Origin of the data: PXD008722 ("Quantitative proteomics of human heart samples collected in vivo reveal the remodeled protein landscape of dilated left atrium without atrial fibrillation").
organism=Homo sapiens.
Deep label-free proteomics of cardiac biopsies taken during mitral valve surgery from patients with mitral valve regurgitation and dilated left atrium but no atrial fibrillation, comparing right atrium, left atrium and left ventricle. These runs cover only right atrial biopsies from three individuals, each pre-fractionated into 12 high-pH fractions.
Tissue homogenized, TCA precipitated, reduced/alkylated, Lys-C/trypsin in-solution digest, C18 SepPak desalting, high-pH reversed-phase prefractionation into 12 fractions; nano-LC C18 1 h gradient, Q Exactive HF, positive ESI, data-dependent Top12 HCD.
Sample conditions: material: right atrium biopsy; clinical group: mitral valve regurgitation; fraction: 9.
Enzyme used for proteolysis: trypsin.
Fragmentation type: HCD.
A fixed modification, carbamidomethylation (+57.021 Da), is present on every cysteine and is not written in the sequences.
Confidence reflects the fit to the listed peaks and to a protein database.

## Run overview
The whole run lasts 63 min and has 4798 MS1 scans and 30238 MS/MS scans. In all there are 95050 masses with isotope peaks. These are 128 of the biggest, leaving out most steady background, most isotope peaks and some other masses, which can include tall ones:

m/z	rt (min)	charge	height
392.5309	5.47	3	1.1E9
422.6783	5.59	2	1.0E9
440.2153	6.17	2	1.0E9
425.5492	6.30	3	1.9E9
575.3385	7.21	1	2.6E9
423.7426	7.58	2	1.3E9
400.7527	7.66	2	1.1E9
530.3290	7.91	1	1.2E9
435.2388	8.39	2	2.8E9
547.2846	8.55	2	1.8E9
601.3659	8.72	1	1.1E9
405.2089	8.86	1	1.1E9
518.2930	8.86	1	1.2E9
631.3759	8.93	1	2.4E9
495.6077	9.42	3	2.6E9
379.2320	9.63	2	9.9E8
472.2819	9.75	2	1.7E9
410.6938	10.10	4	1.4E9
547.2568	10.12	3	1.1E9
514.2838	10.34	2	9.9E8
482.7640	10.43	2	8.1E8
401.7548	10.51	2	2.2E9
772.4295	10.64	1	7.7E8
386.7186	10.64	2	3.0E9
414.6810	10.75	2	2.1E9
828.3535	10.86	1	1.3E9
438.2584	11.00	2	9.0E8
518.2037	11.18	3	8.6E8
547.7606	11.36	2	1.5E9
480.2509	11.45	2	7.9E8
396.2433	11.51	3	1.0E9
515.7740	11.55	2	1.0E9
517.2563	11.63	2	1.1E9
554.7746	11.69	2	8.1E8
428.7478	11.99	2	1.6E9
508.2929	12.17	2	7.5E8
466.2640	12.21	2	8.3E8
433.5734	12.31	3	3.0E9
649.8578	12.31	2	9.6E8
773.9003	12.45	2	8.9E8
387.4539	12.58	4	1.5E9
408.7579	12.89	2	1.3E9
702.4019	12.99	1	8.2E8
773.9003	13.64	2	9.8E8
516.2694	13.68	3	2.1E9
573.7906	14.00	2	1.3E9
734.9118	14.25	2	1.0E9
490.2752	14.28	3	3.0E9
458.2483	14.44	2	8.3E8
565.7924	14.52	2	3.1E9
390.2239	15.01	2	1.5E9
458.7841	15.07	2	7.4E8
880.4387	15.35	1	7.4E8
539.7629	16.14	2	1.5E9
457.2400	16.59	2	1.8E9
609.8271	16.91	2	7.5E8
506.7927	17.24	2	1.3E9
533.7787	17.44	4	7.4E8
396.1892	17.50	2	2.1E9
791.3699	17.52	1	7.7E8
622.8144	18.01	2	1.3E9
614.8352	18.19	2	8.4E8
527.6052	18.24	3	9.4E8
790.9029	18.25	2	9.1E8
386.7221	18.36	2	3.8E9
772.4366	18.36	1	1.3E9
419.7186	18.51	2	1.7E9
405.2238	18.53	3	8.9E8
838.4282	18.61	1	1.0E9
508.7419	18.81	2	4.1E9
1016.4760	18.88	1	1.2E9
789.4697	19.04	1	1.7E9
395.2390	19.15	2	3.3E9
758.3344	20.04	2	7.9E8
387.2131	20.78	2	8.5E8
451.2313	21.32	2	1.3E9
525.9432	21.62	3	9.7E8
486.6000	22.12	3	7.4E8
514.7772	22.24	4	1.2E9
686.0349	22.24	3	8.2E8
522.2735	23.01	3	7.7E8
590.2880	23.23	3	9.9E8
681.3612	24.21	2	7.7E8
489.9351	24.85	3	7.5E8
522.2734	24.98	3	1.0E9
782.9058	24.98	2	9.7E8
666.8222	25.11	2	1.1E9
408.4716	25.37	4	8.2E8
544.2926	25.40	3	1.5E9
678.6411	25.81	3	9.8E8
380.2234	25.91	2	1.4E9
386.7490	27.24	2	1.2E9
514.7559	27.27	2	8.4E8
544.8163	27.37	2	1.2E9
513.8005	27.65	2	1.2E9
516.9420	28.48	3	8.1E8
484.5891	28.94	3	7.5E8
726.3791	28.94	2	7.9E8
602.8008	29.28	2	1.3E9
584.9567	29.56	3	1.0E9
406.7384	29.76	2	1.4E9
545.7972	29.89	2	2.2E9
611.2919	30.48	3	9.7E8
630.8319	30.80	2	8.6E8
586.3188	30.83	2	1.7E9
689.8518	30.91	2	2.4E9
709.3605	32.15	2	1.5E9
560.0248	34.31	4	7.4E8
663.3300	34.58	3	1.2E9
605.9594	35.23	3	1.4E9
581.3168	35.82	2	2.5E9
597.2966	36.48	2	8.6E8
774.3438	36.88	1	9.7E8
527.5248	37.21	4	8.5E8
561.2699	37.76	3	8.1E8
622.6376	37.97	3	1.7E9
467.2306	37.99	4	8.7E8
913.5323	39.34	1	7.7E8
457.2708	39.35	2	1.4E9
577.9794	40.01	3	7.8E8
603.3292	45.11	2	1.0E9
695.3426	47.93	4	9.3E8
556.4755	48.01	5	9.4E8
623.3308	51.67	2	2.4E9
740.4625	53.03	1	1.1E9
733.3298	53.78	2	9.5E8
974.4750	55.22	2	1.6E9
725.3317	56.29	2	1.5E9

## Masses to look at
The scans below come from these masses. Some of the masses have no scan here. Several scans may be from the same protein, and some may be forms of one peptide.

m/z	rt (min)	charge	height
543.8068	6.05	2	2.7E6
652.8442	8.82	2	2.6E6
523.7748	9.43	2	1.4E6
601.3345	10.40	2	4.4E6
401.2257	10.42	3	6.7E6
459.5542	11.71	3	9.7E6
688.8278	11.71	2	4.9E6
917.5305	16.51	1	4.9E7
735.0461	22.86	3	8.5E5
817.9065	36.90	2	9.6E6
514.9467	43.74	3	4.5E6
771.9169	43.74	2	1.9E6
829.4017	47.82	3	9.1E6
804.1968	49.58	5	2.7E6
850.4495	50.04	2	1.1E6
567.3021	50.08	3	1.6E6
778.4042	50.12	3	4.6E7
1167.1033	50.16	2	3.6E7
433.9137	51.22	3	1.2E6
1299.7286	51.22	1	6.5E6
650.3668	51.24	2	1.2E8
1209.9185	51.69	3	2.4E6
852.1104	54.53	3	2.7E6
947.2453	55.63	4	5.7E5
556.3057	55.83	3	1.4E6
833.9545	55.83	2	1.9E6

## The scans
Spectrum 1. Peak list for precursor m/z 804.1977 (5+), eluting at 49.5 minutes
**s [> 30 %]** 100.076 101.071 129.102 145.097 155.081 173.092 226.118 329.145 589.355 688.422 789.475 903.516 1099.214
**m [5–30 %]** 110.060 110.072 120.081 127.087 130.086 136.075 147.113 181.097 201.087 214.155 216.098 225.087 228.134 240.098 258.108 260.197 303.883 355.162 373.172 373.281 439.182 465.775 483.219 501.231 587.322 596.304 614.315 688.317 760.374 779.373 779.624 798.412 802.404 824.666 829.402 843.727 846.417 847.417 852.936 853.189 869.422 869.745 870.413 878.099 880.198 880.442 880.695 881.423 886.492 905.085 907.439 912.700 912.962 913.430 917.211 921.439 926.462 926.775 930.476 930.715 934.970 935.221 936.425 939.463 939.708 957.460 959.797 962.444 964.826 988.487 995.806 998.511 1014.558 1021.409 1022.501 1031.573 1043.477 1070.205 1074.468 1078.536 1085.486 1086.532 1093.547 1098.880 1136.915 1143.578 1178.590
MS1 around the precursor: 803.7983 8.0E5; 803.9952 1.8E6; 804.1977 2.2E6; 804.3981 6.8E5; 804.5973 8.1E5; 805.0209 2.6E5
Call: unassigned

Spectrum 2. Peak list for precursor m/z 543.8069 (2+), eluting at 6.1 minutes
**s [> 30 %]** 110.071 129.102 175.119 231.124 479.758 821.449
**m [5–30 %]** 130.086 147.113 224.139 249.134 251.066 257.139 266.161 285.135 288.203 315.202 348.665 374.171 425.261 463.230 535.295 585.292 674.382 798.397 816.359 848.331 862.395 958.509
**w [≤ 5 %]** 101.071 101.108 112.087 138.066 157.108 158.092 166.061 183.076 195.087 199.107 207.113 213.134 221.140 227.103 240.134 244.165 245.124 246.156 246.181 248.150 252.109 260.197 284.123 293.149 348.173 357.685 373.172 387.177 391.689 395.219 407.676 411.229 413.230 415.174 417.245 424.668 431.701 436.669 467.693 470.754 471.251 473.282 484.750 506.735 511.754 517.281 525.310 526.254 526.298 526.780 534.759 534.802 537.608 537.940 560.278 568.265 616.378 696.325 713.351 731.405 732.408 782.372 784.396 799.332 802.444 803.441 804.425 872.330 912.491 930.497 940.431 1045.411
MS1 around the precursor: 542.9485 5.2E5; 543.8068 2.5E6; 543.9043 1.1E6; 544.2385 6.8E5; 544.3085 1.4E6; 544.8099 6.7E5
Call: KHFEKLER
Reliability: 98%
Other candidates: none
Explained peaks: 175.119 = y1 | 417.245 = y3 | 674.382 = y5 | 821.449 = y6 | 411.229 = y6(2+) | 958.509 = y7 | 479.758 = y7(2+) | 266.161 = b2 | 413.230 = b3 | 912.491 = b7 | 157.108 = y1-H2O | 158.092 = y1-NH3 | 803.441 = y6-H2O | 804.425 = y6-NH3 | 470.754 = y7-H2O(2+) | 248.150 = b2-H2O | 249.134 = b2-NH3 | 395.219 = b3-H2O | 101.108 = a1 | 534.802 = p-H2O(2+) | 535.295 = p-NH3(2+) | 257.139 = int HF-CO | 285.135 = int HF | 110.071 = immonium H | 112.087 = immonium R-NH3

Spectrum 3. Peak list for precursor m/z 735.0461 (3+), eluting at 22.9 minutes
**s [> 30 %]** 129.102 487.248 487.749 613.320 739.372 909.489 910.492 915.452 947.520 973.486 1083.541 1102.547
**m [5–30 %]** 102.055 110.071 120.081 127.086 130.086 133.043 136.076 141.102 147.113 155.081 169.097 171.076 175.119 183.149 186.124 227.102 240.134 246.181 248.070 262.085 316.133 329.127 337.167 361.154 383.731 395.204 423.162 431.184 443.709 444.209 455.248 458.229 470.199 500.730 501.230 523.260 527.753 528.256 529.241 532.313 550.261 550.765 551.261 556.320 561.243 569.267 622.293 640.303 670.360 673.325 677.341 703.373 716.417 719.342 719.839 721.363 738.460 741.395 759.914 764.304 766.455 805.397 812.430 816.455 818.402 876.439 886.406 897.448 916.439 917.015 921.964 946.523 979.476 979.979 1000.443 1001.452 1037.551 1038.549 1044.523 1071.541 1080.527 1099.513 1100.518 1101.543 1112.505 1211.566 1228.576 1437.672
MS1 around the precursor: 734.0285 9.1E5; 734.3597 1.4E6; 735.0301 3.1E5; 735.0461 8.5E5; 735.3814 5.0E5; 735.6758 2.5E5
Call: RSPSKPLPEVTDEYKN(deam)DVK
Reliability: 75%
Other candidates: something unlisted (confidence 25%)
Explained peaks: 147.113 = y1 | 246.181 = y2 | 1112.505 = y9 | 1211.566 = y10 | 1437.672 = y12 | 719.342 = y12(2+) | 556.320 = b5 | 766.455 = b7 | 383.731 = b7(2+) | 921.964 = b16(2+) | 979.476 = b17(2+) | 129.102 = y1-H2O | 130.086 = y1-NH3 | 738.460 = a7 | 102.055 = immonium E | 136.076 = immonium Y | 719.839 = y12(2+)+i | 979.979 = b17(2+)+i

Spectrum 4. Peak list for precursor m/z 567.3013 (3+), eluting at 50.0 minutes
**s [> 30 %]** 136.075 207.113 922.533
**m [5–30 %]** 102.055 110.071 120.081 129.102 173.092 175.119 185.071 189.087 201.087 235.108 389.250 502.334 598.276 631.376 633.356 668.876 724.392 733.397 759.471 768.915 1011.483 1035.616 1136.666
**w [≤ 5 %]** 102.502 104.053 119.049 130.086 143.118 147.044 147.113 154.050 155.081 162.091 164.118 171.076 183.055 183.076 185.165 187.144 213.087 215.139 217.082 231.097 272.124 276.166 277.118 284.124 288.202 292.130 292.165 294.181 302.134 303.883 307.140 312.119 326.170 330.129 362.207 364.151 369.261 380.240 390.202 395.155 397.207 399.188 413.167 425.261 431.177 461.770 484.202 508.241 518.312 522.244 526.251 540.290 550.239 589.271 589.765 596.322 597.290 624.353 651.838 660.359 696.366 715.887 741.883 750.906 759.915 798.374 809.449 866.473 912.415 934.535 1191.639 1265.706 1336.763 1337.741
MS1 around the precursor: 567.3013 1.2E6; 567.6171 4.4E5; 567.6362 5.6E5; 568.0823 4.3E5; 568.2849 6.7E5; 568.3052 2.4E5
Call: YAEAETLYKEILTR
Reliability: 99%
Other candidates: none
Explained peaks: 175.119 = y1 | 276.166 = y2 | 389.250 = y3 | 502.334 = y4 | 631.376 = y5 | 759.471 = y6 | 380.240 = y6(2+) | 922.533 = y7 | 461.770 = y7(2+) | 1035.616 = y8 | 518.312 = y8(2+) | 1136.666 = y9 | 1265.706 = y10 | 633.356 = y10(2+) | 668.876 = y11(2+) | 733.397 = y12(2+) | 768.915 = y13(2+) | 235.108 = b2 | 364.151 = b3 | 624.353 = y10-H2O(2+) | 660.359 = y11-NH3(2+) | 724.392 = y12-H2O(2+) | 759.915 = y13-H2O(2+) | 207.113 = a2 | 173.092 = int AE-CO | 183.076 = int AE-H2O | 187.144 = int TL-CO | 201.087 = int AE | 213.087 = int ET-H2O | 215.139 = int TL | 231.097 = int ET | 272.124 = int AEA | 284.124 = int AET-H2O | 292.165 = int YK | 302.134 = int AET | 312.119 = int EAE-H2O | 330.129 = int EAE | 431.177 = int EAET | 102.055 = immonium E | 136.075 = immonium Y

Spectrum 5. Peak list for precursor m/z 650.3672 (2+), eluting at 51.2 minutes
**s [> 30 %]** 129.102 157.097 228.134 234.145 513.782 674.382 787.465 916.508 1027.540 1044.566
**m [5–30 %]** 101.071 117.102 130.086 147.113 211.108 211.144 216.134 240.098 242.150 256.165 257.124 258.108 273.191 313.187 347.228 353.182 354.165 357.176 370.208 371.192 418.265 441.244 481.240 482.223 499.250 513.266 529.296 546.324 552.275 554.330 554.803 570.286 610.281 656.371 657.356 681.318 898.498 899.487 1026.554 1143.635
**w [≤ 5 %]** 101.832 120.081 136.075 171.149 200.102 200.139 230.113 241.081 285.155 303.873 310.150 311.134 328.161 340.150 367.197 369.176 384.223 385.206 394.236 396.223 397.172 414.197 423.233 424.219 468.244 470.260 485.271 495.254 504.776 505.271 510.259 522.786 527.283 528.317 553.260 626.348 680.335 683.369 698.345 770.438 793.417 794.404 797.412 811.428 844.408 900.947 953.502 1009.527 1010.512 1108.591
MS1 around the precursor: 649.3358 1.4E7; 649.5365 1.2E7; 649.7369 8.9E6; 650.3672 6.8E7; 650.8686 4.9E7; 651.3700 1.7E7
Call: GVVQELQQAISK
Reliability: 99%
Other candidates: none
Explained peaks: 147.113 = y1 | 234.145 = y2 | 347.228 = y3 | 418.265 = y4 | 546.324 = y5 | 674.382 = y6 | 787.465 = y7 | 394.236 = y7(2+) | 916.508 = y8 | 1044.566 = y9 | 522.786 = y9(2+) | 1143.635 = y10 | 157.097 = b2 | 256.165 = b3 | 384.223 = b4 | 513.266 = b5 | 626.348 = b6 | 953.502 = b9 | 130.086 = y1-NH3 | 216.134 = y2-H2O | 528.317 = y5-H2O | 529.296 = y5-NH3 | 656.371 = y6-H2O | 657.356 = y6-NH3 | 770.438 = y7-NH3 | 898.498 = y8-H2O | 899.487 = y8-NH3 | 1026.554 = y9-H2O | 1027.540 = y9-NH3 | 513.782 = y9-H2O(2+) | 367.197 = b4-NH3 | 495.254 = b5-H2O | 129.102 = a2 | 485.271 = a5 | 200.102 = int QA | 200.139 = int VQ-CO | 228.134 = int VQ | 230.113 = int QE-CO | 240.098 = int QE-H2O | 242.150 = int LQ | 257.124 = int QQ | 258.108 = int QE | 313.187 = int QAI | 328.161 = int QQA | 353.182 = int QEL-H2O | 357.176 = int VQE | 370.208 = int LQQ | 371.192 = int QEL | 441.244 = int LQQA | 470.260 = int VQEL | 499.250 = int QELQ | 101.071 = immonium Q

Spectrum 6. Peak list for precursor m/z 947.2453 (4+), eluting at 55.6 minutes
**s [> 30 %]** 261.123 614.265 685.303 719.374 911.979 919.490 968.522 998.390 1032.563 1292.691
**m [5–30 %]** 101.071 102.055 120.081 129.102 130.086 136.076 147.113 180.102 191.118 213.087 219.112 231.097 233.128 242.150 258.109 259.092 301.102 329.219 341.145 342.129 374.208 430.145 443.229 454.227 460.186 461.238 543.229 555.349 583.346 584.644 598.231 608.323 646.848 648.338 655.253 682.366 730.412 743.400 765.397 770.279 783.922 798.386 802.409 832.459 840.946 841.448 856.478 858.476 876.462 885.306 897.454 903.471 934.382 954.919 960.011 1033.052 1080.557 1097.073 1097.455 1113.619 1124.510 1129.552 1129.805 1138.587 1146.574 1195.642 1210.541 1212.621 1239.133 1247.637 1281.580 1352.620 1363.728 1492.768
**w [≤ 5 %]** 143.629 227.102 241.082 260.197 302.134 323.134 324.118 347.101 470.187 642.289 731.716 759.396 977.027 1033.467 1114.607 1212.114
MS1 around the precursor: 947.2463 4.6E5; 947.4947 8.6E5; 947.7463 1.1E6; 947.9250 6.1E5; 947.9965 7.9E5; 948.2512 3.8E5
Call: VSGIKEEIKEPENINAALQETEAPYISIACDLIK
Reliability: 99%
Other candidates: none
Explained peaks: 147.113 = y1 | 260.197 = y2 | 648.338 = y5 | 719.374 = y6 | 832.459 = y7 | 919.490 = y8 | 1195.642 = y10 | 1292.691 = y11 | 646.848 = y11(2+) | 1363.728 = y12 | 682.366 = y12(2+) | 1492.768 = y13 | 743.400 = b7 | 856.478 = b8 | 1113.619 = b10 | 783.922 = b14(2+) | 840.946 = b15(2+) | 876.462 = b16(2+) | 584.644 = b16(3+) | 911.979 = b17(2+) | 608.323 = b17(3+) | 968.522 = b18(2+) | 1097.073 = b20(2+) | 731.716 = b20(3+) | 765.397 = b21(3+) | 1212.114 = b22(2+) | 1247.637 = b23(2+) | 129.102 = y1-H2O | 130.086 = y1-NH3 | 903.471 = b17-NH3(2+) | 960.011 = b18-NH3(2+) | 1138.587 = b21-H2O(2+) | 1239.133 = b23-NH3(2+) | 213.087 = int ET-H2O | 227.102 = int EP | 231.097 = int ET | 233.128 = int PY-CO | 241.082 = int EE-H2O | 242.150 = int LQ | 258.109 = int QE | 259.092 = int EE | 261.123 = int PY | 302.134 = int TEA | 323.134 = int PEN-H2O | 341.145 = int PEN | 347.101 = int ACD | 374.208 = int PYI | 454.227 = int PENI | 460.186 = int IACD | 461.238 = int PYIS | 470.187 = int EPEN | 101.071 = immonium Q | 102.055 = immonium E | 136.076 = immonium Y | 841.448 = b15(2+)+i | 1212.621 = b22(2+)+i

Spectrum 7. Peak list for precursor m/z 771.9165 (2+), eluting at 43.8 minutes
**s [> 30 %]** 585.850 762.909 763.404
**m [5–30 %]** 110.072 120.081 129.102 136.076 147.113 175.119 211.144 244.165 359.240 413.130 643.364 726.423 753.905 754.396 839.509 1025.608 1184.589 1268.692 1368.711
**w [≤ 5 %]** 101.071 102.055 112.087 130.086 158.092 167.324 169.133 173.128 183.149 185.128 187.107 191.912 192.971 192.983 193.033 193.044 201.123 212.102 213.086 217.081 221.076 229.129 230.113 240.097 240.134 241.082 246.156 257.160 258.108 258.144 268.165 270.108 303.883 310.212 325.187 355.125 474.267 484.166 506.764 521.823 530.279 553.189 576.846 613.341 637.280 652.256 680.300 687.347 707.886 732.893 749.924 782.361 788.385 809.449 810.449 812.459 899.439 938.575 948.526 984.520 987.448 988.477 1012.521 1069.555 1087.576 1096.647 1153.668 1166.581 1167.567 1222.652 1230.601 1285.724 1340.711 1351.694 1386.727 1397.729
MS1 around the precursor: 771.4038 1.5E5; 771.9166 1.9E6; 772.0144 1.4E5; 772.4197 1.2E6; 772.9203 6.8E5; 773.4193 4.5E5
Call: QEN(deam)GASVILRDIAR
Reliability: 99%
Other candidates: none
Explained peaks: 175.119 = y1 | 246.156 = y2 | 359.240 = y3 | 474.267 = y4 | 521.823 = y9(2+) | 585.850 = y11(2+) | 1285.724 = y12 | 643.364 = y12(2+) | 707.886 = y13(2+) | 258.108 = b2 | 1069.555 = b10 | 1184.589 = b11 | 1368.711 = b13 | 158.092 = y1-NH3 | 229.129 = y2-NH3 | 613.341 = y5-NH3 | 726.423 = y6-NH3 | 839.509 = y7-NH3 | 938.575 = y8-NH3 | 1025.608 = y9-NH3 | 1096.647 = y10-NH3 | 1153.668 = y11-NH3 | 576.846 = y11-H2O(2+) | 1268.692 = y12-NH3 | 1397.729 = y13-NH3 | 240.097 = b2-H2O | 241.082 = b2-NH3 | 355.125 = b3-H2O | 413.130 = b4-NH3 | 484.166 = b5-NH3 | 782.361 = b8-H2O | 1166.581 = b11-H2O | 1167.567 = b11-NH3 | 1351.694 = b13-NH3 | 101.071 = a1 | 230.113 = a2 | 1340.711 = a13 | 762.909 = p-H2O(2+) | 763.404 = p-NH3(2+) | 185.128 = int IA | 187.107 = int SV | 240.134 = int ASV-H2O | 258.144 = int ASV | 102.055 = immonium E | 112.087 = immonium R-NH3

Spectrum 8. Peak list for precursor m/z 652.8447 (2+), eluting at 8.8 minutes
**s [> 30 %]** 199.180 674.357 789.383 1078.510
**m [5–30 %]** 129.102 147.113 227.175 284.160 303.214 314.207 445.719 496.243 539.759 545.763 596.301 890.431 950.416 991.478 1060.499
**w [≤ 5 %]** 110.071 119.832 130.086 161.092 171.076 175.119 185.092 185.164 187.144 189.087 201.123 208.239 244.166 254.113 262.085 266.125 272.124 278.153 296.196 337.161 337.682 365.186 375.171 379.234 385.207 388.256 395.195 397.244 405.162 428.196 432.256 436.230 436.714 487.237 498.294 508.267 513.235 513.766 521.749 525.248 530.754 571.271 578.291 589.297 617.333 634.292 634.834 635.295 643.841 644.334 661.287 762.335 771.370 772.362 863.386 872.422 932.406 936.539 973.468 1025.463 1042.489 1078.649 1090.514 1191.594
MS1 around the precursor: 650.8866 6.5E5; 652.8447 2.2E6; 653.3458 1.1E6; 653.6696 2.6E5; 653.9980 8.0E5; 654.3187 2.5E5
Call: IISTTN(deam)GGQERK
Reliability: 99%
Other candidates: none
Explained peaks: 147.113 = y1 | 303.214 = y2 | 432.256 = y3 | 617.333 = y5 | 674.357 = y6 | 337.682 = y6(2+) | 789.383 = y7 | 395.195 = y7(2+) | 890.431 = y8 | 445.719 = y8(2+) | 991.478 = y9 | 496.243 = y9(2+) | 1078.510 = y10 | 539.759 = y10(2+) | 1191.594 = y11 | 596.301 = y11(2+) | 227.175 = b2 | 314.207 = b3 | 129.102 = y1-H2O | 130.086 = y1-NH3 | 771.370 = y7-H2O | 772.362 = y7-NH3 | 872.422 = y8-H2O | 436.714 = y8-H2O(2+) | 973.468 = y9-H2O | 487.237 = y9-H2O(2+) | 1060.499 = y10-H2O | 530.754 = y10-H2O(2+) | 296.196 = b3-H2O | 397.244 = b4-H2O | 498.294 = b5-H2O | 571.271 = b11-NH3(2+) | 199.180 = a2 | 643.841 = p-H2O(2+) | 644.334 = p-NH3(2+) | 161.092 = int ST-CO | 171.076 = int ST-H2O | 189.087 = int ST | 201.123 = int IS | 405.162 = int STTN(deam)

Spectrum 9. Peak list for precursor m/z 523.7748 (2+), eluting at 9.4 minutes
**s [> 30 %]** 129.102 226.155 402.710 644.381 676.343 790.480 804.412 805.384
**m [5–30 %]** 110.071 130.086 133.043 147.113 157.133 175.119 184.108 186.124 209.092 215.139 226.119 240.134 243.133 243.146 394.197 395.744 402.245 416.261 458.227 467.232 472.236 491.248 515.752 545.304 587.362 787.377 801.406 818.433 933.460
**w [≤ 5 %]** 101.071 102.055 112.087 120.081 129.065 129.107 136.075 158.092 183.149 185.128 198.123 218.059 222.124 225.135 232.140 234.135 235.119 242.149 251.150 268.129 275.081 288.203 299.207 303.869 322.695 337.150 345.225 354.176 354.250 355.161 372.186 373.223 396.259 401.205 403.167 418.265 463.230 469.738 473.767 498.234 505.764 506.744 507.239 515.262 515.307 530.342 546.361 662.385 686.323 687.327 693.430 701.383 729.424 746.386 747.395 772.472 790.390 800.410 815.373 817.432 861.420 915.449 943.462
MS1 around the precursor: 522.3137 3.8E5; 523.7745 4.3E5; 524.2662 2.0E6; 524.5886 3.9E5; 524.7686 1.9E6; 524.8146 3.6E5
Call: LECGGKGLGR
Reliability: 99%
Other candidates: none
Explained peaks: 175.119 = y1 | 232.140 = y2 | 345.225 = y3 | 402.245 = y4 | 530.342 = y5 | 587.362 = y6 | 644.381 = y7 | 322.695 = y7(2+) | 804.412 = y8 | 402.710 = y8(2+) | 933.460 = y9 | 467.232 = y9(2+) | 243.133 = b2 | 403.167 = b3 | 158.092 = y1-NH3 | 394.197 = y8-NH3(2+) | 915.449 = y9-H2O | 458.227 = y9-H2O(2+) | 215.139 = a2 | 515.262 = p-NH3(2+) | 243.146 = int GGK | 275.081 = int CGG | 299.207 = int KGL | 102.055 = immonium E | 112.087 = immonium R-NH3 | 133.043 = immonium C(cam)
Further peaks fit a co-eluting peptide: EKPFKTGLK, 2+, precursor 524.31. Ions: 147.113 = y1 | 418.265 = y4 | 546.361 = y5 | 693.430 = y6 | 790.480 = y7

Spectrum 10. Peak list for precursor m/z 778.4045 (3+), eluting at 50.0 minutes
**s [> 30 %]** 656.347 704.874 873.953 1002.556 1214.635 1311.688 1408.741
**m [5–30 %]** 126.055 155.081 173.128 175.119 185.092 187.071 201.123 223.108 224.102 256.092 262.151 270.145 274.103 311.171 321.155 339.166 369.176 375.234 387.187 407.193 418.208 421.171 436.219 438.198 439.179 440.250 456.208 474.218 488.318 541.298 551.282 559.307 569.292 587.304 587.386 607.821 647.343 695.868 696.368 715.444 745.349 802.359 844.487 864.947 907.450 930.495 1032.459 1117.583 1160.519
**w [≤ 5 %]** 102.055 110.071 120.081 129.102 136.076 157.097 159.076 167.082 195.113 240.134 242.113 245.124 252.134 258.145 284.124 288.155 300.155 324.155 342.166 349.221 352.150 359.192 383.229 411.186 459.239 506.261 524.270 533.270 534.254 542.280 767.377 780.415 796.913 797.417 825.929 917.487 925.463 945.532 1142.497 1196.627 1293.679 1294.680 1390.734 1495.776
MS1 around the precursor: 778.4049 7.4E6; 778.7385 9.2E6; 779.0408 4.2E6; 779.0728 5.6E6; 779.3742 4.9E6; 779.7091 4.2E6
Call: GESLSLPGPSPPPDGTEQVIISR
Reliability: 99%
Other candidates: none
Explained peaks: 175.119 = y1 | 262.151 = y2 | 375.234 = y3 | 488.318 = y4 | 587.386 = y5 | 715.444 = y6 | 844.487 = y7 | 945.532 = y8 | 1002.556 = y9 | 1117.583 = y10 | 1214.635 = y11 | 607.821 = y11(2+) | 1311.688 = y12 | 656.347 = y12(2+) | 1408.741 = y13 | 704.874 = y13(2+) | 1495.776 = y14 | 796.913 = y15(2+) | 873.953 = y17(2+) | 930.495 = y18(2+) | 187.071 = b2 | 274.103 = b3 | 387.187 = b4 | 474.218 = b5 | 587.304 = b6 | 925.463 = b10 | 245.124 = y2-NH3 | 349.221 = y6-H2O(2+) | 1196.627 = y11-H2O | 1293.679 = y12-H2O | 647.343 = y12-H2O(2+) | 1390.734 = y13-H2O | 695.868 = y13-H2O(2+) | 864.947 = y17-H2O(2+) | 256.092 = b3-H2O | 369.176 = b4-H2O | 456.208 = b5-H2O | 569.292 = b6-H2O | 907.450 = b10-H2O | 159.076 = a2 | 359.192 = a4 | 559.307 = a6 | 155.081 = int PG | 157.097 = int PS-CO | 167.082 = int PS-H2O | 173.128 = int SL-CO | 185.092 = int PS | 195.113 = int PP | 201.123 = int SL | 224.102 = int GPS-H2O | 242.113 = int GPS | 252.134 = int PGP | 270.145 = int SLS-H2O | 288.155 = int SLS | 339.166 = int PGPS | 407.193 = int PPPD | 436.219 = int PGPSP | 533.270 = int PGPSPP | 102.055 = immonium E | 696.368 = y13-H2O(2+)+i | 797.417 = y15(2+)+i | 1294.680 = y12-H2O+i

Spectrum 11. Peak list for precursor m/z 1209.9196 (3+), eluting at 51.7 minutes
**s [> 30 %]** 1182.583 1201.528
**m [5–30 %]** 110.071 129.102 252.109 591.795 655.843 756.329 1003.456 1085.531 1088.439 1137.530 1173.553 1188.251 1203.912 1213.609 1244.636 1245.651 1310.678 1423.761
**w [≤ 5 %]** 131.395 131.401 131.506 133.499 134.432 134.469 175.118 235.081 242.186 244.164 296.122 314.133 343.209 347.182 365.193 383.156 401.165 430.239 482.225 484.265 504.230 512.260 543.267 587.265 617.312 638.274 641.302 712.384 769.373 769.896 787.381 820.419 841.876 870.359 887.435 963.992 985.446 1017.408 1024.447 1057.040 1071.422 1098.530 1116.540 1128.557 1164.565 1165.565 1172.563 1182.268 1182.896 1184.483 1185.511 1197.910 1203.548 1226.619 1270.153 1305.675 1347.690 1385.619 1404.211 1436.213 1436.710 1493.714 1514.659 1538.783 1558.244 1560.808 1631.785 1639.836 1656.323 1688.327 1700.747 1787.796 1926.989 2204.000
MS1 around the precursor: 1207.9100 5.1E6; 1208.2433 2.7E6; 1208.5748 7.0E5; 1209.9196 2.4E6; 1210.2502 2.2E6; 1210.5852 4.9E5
Call: HNLFEDNM(ox)ALPSESVSSLTDLKPPTGSNQASPAR as its M+1 isotope
Reliability: 99%
Other candidates: none
Explained peaks: 175.118 = y1 | 343.209 = y3 | 430.239 = y4 | 887.435 = y9 | 1085.531 = y11 | 543.267 = y11(2+) | 1182.583 = y12 | 591.795 = y12(2+) | 1310.678 = y13 | 655.843 = y13(2+) | 1423.761 = y14 | 712.384 = y14(2+) | 1538.783 = y15 | 769.896 = y15(2+) | 1639.836 = y16 | 820.419 = y16(2+) | 1926.989 = y19 | 963.992 = y19(2+) | 1057.040 = y21(2+) | 1213.609 = y24(2+) | 1270.153 = y25(2+) | 1305.675 = y26(2+) | 1436.213 = y28(2+) | 1493.714 = y29(2+) | 1558.244 = y30(2+) | 1631.785 = y31(2+) | 1688.327 = y32(2+) | 252.109 = b2 | 365.193 = b3 | 512.260 = b4 | 641.302 = b5 | 756.329 = b6 | 870.359 = b7 | 1017.408 = b8 | 1088.439 = b9 | 1201.528 = b10 | 1385.619 = b12 | 1514.659 = b13 | 1700.747 = b15 | 1787.796 = b16 | 2204.000 = b20 | 1164.565 = y12-H2O | 1165.565 = y12-NH3 | 1404.211 = y28-CH4SO(2+) | 1656.323 = y32-CH4SO(2+) | 235.081 = b2-NH3 | 347.182 = b3-H2O | 1024.447 = b9-CH4SO | 1071.422 = b9-NH3 | 1137.530 = b10-CH4SO | 1184.483 = b10-NH3 | 841.876 = b15-H2O(2+) | 985.446 = b18-H2O(2+) | 484.265 = a4 | 1188.251 = p-CH4SO(3+) | 1203.912 = p-NH3(3+) | 242.186 = int LK | 296.122 = int PSE-H2O | 314.133 = int PSE | 401.165 = int PSES | 587.265 = int PSESVS | 110.071 = immonium H | 1436.710 = y28(2+)+i

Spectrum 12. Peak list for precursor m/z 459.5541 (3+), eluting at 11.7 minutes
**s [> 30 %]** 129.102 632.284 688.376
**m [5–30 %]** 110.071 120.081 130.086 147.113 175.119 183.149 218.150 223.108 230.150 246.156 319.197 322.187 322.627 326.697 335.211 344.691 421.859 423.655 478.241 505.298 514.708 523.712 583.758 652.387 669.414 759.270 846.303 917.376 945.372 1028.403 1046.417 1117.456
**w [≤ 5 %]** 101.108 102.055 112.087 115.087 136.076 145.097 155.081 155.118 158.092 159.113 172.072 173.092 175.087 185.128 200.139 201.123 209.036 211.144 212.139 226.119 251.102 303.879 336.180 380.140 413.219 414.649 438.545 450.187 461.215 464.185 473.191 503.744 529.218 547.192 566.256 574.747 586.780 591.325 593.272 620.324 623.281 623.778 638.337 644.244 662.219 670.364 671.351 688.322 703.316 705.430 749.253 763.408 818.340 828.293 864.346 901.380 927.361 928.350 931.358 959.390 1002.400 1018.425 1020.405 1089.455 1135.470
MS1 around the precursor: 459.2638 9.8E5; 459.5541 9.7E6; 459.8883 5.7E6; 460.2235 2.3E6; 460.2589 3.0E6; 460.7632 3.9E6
Call: LPCRDDDSVTAK
Reliability: 99%
Other candidates: none
Explained peaks: 147.113 = y1 | 218.150 = y2 | 319.197 = y3 | 505.298 = y5 | 620.324 = y6 | 503.744 = y9(2+) | 583.758 = y10(2+) | 632.284 = y11(2+) | 421.859 = y11(3+) | 211.144 = b2 | 959.390 = b8 | 129.102 = y1-H2O | 130.086 = y1-NH3 | 200.139 = y2-H2O | 201.123 = y2-NH3 | 623.281 = y11-H2O(2+) | 623.778 = y11-NH3(2+) | 183.149 = a2 | 529.218 = int PCRD | 547.192 = int CRDD | 644.244 = int PCRDD | 759.270 = int PCRDDD | 101.108 = immonium K | 112.087 = immonium R-NH3

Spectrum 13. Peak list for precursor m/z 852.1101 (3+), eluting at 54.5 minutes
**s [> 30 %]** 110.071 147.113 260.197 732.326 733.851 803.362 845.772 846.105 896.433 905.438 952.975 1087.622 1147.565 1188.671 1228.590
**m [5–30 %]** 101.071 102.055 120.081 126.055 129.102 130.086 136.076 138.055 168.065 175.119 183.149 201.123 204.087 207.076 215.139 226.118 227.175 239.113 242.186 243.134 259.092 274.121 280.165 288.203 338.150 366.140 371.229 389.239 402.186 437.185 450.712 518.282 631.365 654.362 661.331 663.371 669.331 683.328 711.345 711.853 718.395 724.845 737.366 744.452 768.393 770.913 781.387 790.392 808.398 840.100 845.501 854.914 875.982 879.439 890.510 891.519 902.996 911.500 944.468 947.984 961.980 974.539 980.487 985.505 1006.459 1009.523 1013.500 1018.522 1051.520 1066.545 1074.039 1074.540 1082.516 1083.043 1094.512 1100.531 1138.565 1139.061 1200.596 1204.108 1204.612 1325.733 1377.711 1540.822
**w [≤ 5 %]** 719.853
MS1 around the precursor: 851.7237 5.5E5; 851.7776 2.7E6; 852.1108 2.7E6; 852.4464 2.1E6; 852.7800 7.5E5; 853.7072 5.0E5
Call: RSQSASDAPLSQHTLETLLEEIK as its M+1 isotope
Reliability: 99%
Other candidates: none
Explained peaks: 147.113 = y1 | 260.197 = y2 | 389.239 = y3 | 518.282 = y4 | 631.365 = y5 | 744.452 = y6 | 845.501 = y7 | 974.539 = y8 | 1087.622 = y9 | 1188.671 = y10 | 1325.733 = y11 | 663.371 = y11(2+) | 1540.822 = y13 | 770.913 = y13(2+) | 875.982 = y15(2+) | 911.500 = y16(2+) | 732.326 = b7 | 803.362 = b8 | 402.186 = b8(2+) | 450.712 = b9(2+) | 1013.500 = b10 | 1100.531 = b11 | 1228.590 = b12 | 683.328 = b13(2+) | 733.851 = b14(2+) | 790.392 = b15(2+) | 854.914 = b16(2+) | 905.438 = b17(2+) | 961.980 = b18(2+) | 1018.522 = b19(2+) | 1083.043 = b20(2+) | 1147.565 = b21(2+) | 1204.108 = b22(2+) | 129.102 = y1-H2O | 130.086 = y1-NH3 | 242.186 = y2-H2O | 371.229 = y3-H2O | 654.362 = y11-H2O(2+) | 718.395 = y12-H2O(2+) | 1082.516 = b11-H2O | 724.845 = b14-H2O(2+) | 781.387 = b15-H2O(2+) | 896.433 = b17-H2O(2+) | 952.975 = b18-H2O(2+) | 1009.523 = b19-H2O(2+) | 1074.039 = b20-H2O(2+) | 1074.540 = b20-NH3(2+) | 1138.565 = b21-H2O(2+) | 1139.061 = b21-NH3(2+) | 985.505 = a10 | 1200.596 = a12 | 845.772 = p-H2O(3+) | 846.105 = p-NH3(3+) | 201.123 = int LS | 215.139 = int TL | 227.175 = int LL | 239.113 = int HT | 243.134 = int LE | 259.092 = int EE | 101.071 = immonium Q | 102.055 = immonium E | 110.071 = immonium H | 1204.612 = b22(2+)+i

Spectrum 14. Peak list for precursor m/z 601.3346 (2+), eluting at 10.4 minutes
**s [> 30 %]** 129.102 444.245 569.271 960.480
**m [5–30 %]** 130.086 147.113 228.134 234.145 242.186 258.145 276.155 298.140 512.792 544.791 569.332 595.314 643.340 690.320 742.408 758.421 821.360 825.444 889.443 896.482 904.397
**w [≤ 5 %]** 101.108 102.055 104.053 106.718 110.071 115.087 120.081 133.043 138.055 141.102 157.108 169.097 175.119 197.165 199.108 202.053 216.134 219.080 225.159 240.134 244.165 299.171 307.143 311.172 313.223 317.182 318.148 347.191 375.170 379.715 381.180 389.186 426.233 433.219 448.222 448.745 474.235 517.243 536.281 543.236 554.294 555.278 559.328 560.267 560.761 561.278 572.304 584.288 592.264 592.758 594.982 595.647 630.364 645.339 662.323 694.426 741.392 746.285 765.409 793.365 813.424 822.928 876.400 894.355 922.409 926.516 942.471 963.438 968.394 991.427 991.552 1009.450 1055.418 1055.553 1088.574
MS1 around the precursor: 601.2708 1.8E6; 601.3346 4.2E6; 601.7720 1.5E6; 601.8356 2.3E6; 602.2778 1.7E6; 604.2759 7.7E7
Call: IKAM(ox)VAQPAEK
Reliability: 99%
Other candidates: none
Explained peaks: 147.113 = y1 | 276.155 = y2 | 347.191 = y3 | 444.245 = y4 | 572.304 = y5 | 643.340 = y6 | 742.408 = y7 | 889.443 = y8 | 960.480 = y9 | 1088.574 = y10 | 544.791 = y10(2+) | 242.186 = b2 | 313.223 = b3 | 559.328 = b5 | 630.364 = b6 | 758.421 = b7 | 379.715 = b7(2+) | 926.516 = b9 | 1055.553 = b10 | 129.102 = y1-H2O | 130.086 = y1-NH3 | 258.145 = y2-H2O | 426.233 = y4-H2O | 554.294 = y5-H2O | 555.278 = y5-NH3 | 825.444 = y8-CH4SO | 896.482 = y9-CH4SO | 942.471 = y9-H2O | 512.792 = y10-CH4SO(2+) | 536.281 = y10-NH3(2+) | 225.159 = b2-NH3 | 694.426 = b7-CH4SO | 741.392 = b7-NH3 | 991.552 = b10-CH4SO | 569.332 = p-CH4SO(2+) | 298.140 = int PAE | 299.171 = int VAQ | 318.148 = int AM(ox)V | 389.186 = int AM(ox)VA | 101.108 = immonium K | 102.055 = immonium E | 104.053 = immonium M

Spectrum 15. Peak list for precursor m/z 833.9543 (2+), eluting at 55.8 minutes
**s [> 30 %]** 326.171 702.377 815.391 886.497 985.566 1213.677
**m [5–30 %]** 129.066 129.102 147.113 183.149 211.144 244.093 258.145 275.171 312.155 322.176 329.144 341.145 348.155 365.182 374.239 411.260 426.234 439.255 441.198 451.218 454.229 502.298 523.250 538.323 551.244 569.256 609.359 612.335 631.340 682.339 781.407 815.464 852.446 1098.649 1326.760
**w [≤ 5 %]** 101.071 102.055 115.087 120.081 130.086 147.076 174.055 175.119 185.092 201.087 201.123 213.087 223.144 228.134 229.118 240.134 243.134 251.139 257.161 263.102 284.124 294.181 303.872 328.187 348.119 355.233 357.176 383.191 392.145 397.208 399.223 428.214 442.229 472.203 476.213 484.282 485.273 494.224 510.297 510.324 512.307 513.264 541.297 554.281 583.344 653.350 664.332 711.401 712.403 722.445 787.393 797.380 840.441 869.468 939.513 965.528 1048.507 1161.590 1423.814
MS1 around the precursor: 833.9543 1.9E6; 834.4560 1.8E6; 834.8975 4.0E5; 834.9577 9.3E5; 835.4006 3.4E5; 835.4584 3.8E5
Call: AGDPLDLVALAEQVQK
Reliability: 99%
Other candidates: none
Explained peaks: 147.113 = y1 | 275.171 = y2 | 374.239 = y3 | 502.298 = y4 | 631.340 = y5 | 702.377 = y6 | 815.464 = y7 | 886.497 = y8 | 985.566 = y9 | 1098.649 = y10 | 1213.677 = y11 | 1326.760 = y12 | 1423.814 = y13 | 712.403 = y13(2+) | 129.066 = b2 | 244.093 = b3 | 341.145 = b4 | 454.229 = b5 | 569.256 = b6 | 682.339 = b7 | 781.407 = b8 | 852.446 = b9 | 965.528 = b10 | 129.102 = y1-H2O | 130.086 = y1-NH3 | 257.161 = y2-H2O | 258.145 = y2-NH3 | 485.273 = y4-NH3 | 869.468 = y8-NH3 | 484.282 = y9-H2O(2+) | 551.244 = b6-H2O | 664.332 = b7-H2O | 101.071 = a2 | 426.234 = a5 | 183.149 = int PL-CO | 185.092 = int DP-CO | 201.087 = int AE | 201.123 = int LD-CO | 211.144 = int PL | 213.087 = int DP | 228.134 = int QV | 229.118 = int LD | 326.171 = int DPL | 328.187 = int DLV | 329.144 = int AEQ | 355.233 = int VALA | 357.176 = int EQV | 383.191 = int GDPL | 399.223 = int DLVA | 428.214 = int AEQV | 439.255 = int PLDL | 441.198 = int DPLD | 442.229 = int LAEQ | 538.323 = int PLDLV | 609.359 = int PLDLVA | 102.055 = immonium E

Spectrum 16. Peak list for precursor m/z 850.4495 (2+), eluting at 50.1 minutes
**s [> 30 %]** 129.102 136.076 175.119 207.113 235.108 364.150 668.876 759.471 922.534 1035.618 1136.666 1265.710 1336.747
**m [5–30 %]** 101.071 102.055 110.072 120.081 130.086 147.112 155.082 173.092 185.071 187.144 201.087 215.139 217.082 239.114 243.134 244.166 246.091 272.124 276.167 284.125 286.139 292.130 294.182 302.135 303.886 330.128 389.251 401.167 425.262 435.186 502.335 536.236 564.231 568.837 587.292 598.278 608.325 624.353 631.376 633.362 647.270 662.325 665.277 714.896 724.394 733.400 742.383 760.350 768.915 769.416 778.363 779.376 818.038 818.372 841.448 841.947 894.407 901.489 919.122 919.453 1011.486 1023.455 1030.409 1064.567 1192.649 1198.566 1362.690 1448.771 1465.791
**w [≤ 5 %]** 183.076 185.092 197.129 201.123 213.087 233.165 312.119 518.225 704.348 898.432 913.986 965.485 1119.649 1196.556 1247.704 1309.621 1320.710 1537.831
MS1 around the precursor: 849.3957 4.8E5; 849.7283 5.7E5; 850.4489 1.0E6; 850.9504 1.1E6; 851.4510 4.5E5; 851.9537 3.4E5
Same neutral mass as scan 4, at another charge and at about the same time. Shared peaks include scan 4's y7, y8, y9, y10, y10(2+), y11(2+), y12(2+) and y13(2+).
Call: YAEAETLYKEILTR
Reliability: 99%
Other candidates: none
Explained peaks: 175.119 = y1 | 276.167 = y2 | 389.251 = y3 | 502.335 = y4 | 631.376 = y5 | 759.471 = y6 | 922.534 = y7 | 1035.618 = y8 | 1136.666 = y9 | 568.837 = y9(2+) | 1265.710 = y10 | 633.362 = y10(2+) | 1336.747 = y11 | 668.876 = y11(2+) | 1465.791 = y12 | 733.400 = y12(2+) | 768.915 = y13(2+) | 235.108 = b2 | 364.150 = b3 | 435.186 = b4 | 564.231 = b5 | 665.277 = b6 | 778.363 = b7 | 1198.566 = b10 | 1119.649 = y9-NH3 | 1247.704 = y10-H2O | 624.353 = y10-H2O(2+) | 1448.771 = y12-NH3 | 724.394 = y12-H2O(2+) | 647.270 = b6-H2O | 760.350 = b7-H2O | 207.113 = a2 | 536.236 = a5 | 841.448 = p-H2O(2+) | 173.092 = int AE-CO | 183.076 = int AE-H2O | 187.144 = int TL-CO | 197.129 = int TL-H2O | 201.087 = int AE | 215.139 = int TL | 243.134 = int EI | 272.124 = int AEA | 284.125 = int AET-H2O | 302.135 = int AET | 312.119 = int EAE-H2O | 330.128 = int EAE | 401.167 = int AEAE | 102.055 = immonium E | 136.076 = immonium Y | 769.416 = y13(2+)+i | 841.947 = p-H2O(2+)+i

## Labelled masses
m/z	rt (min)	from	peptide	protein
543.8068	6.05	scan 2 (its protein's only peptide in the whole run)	KHFEKLER	RRAGA (or a close relative) (rests on one peptide)
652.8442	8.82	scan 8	IISTTN(deam)GGQERK	MAOB
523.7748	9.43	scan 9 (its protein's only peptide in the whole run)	LECGGKGLGR	ALDH1A2 (rests on one peptide)
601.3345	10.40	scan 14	IKAM(ox)VAQPAEK	NIBAN1
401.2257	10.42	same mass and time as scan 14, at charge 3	IKAM(ox)VAQPAEK	NIBAN1
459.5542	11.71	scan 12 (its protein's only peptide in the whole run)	LPCRDDDSVTAK	GIT2 (rests on one peptide)
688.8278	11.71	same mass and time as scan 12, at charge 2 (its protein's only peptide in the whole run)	LPCRDDDSVTAK	GIT2 (rests on one peptide)
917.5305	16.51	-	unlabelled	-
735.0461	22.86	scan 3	RSPSKPLPEVTDEYKN(deam)DVK (uncertain)	SSB, if the peptide is right
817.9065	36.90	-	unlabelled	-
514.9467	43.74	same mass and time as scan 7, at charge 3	QEN(deam)GASVILRDIAR	EEF1D
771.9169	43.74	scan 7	QEN(deam)GASVILRDIAR	EEF1D
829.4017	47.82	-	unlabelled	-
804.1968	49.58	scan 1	unlabelled	-
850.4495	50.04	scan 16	YAEAETLYKEILTR	KLC4
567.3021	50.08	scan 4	YAEAETLYKEILTR	KLC4
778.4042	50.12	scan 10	GESLSLPGPSPPPDGTEQVIISR	NIBAN1
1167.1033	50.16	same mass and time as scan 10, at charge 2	GESLSLPGPSPPPDGTEQVIISR	NIBAN1
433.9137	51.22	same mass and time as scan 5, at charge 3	GVVQELQQAISK	EEF1D
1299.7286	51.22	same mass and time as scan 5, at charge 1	GVVQELQQAISK	EEF1D
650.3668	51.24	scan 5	GVVQELQQAISK	EEF1D
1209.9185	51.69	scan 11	HNLFEDNM(ox)ALPSESVSSLTDLKPPTGSNQASPAR as its M+1 isotope	NIBAN1
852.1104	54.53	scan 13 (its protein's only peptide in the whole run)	RSQSASDAPLSQHTLETLLEEIK as its M+1 isotope	CORO6 (or a close relative) (rests on one peptide)
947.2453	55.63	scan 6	VSGIKEEIKEPENINAALQETEAPYISIACDLIK	RTN4
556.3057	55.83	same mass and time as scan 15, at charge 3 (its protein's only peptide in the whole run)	AGDPLDLVALAEQVQK	C1orf50 (rests on one peptide)
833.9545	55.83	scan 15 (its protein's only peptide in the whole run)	AGDPLDLVALAEQVQK	C1orf50 (rests on one peptide)

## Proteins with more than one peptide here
- Scans 5 and 7: 2 peptides of Elongation factor 1-delta (EEF1D, P29692). These scans cover residues 39-52 and 96-107 of its 281 residues.
- Scans 10, 11 and 14: 3 peptides of Protein Niban 1 (NIBAN1, Q9BZQ8). These scans cover residues 327-337, 566-599 and 637-659 of its 928 residues.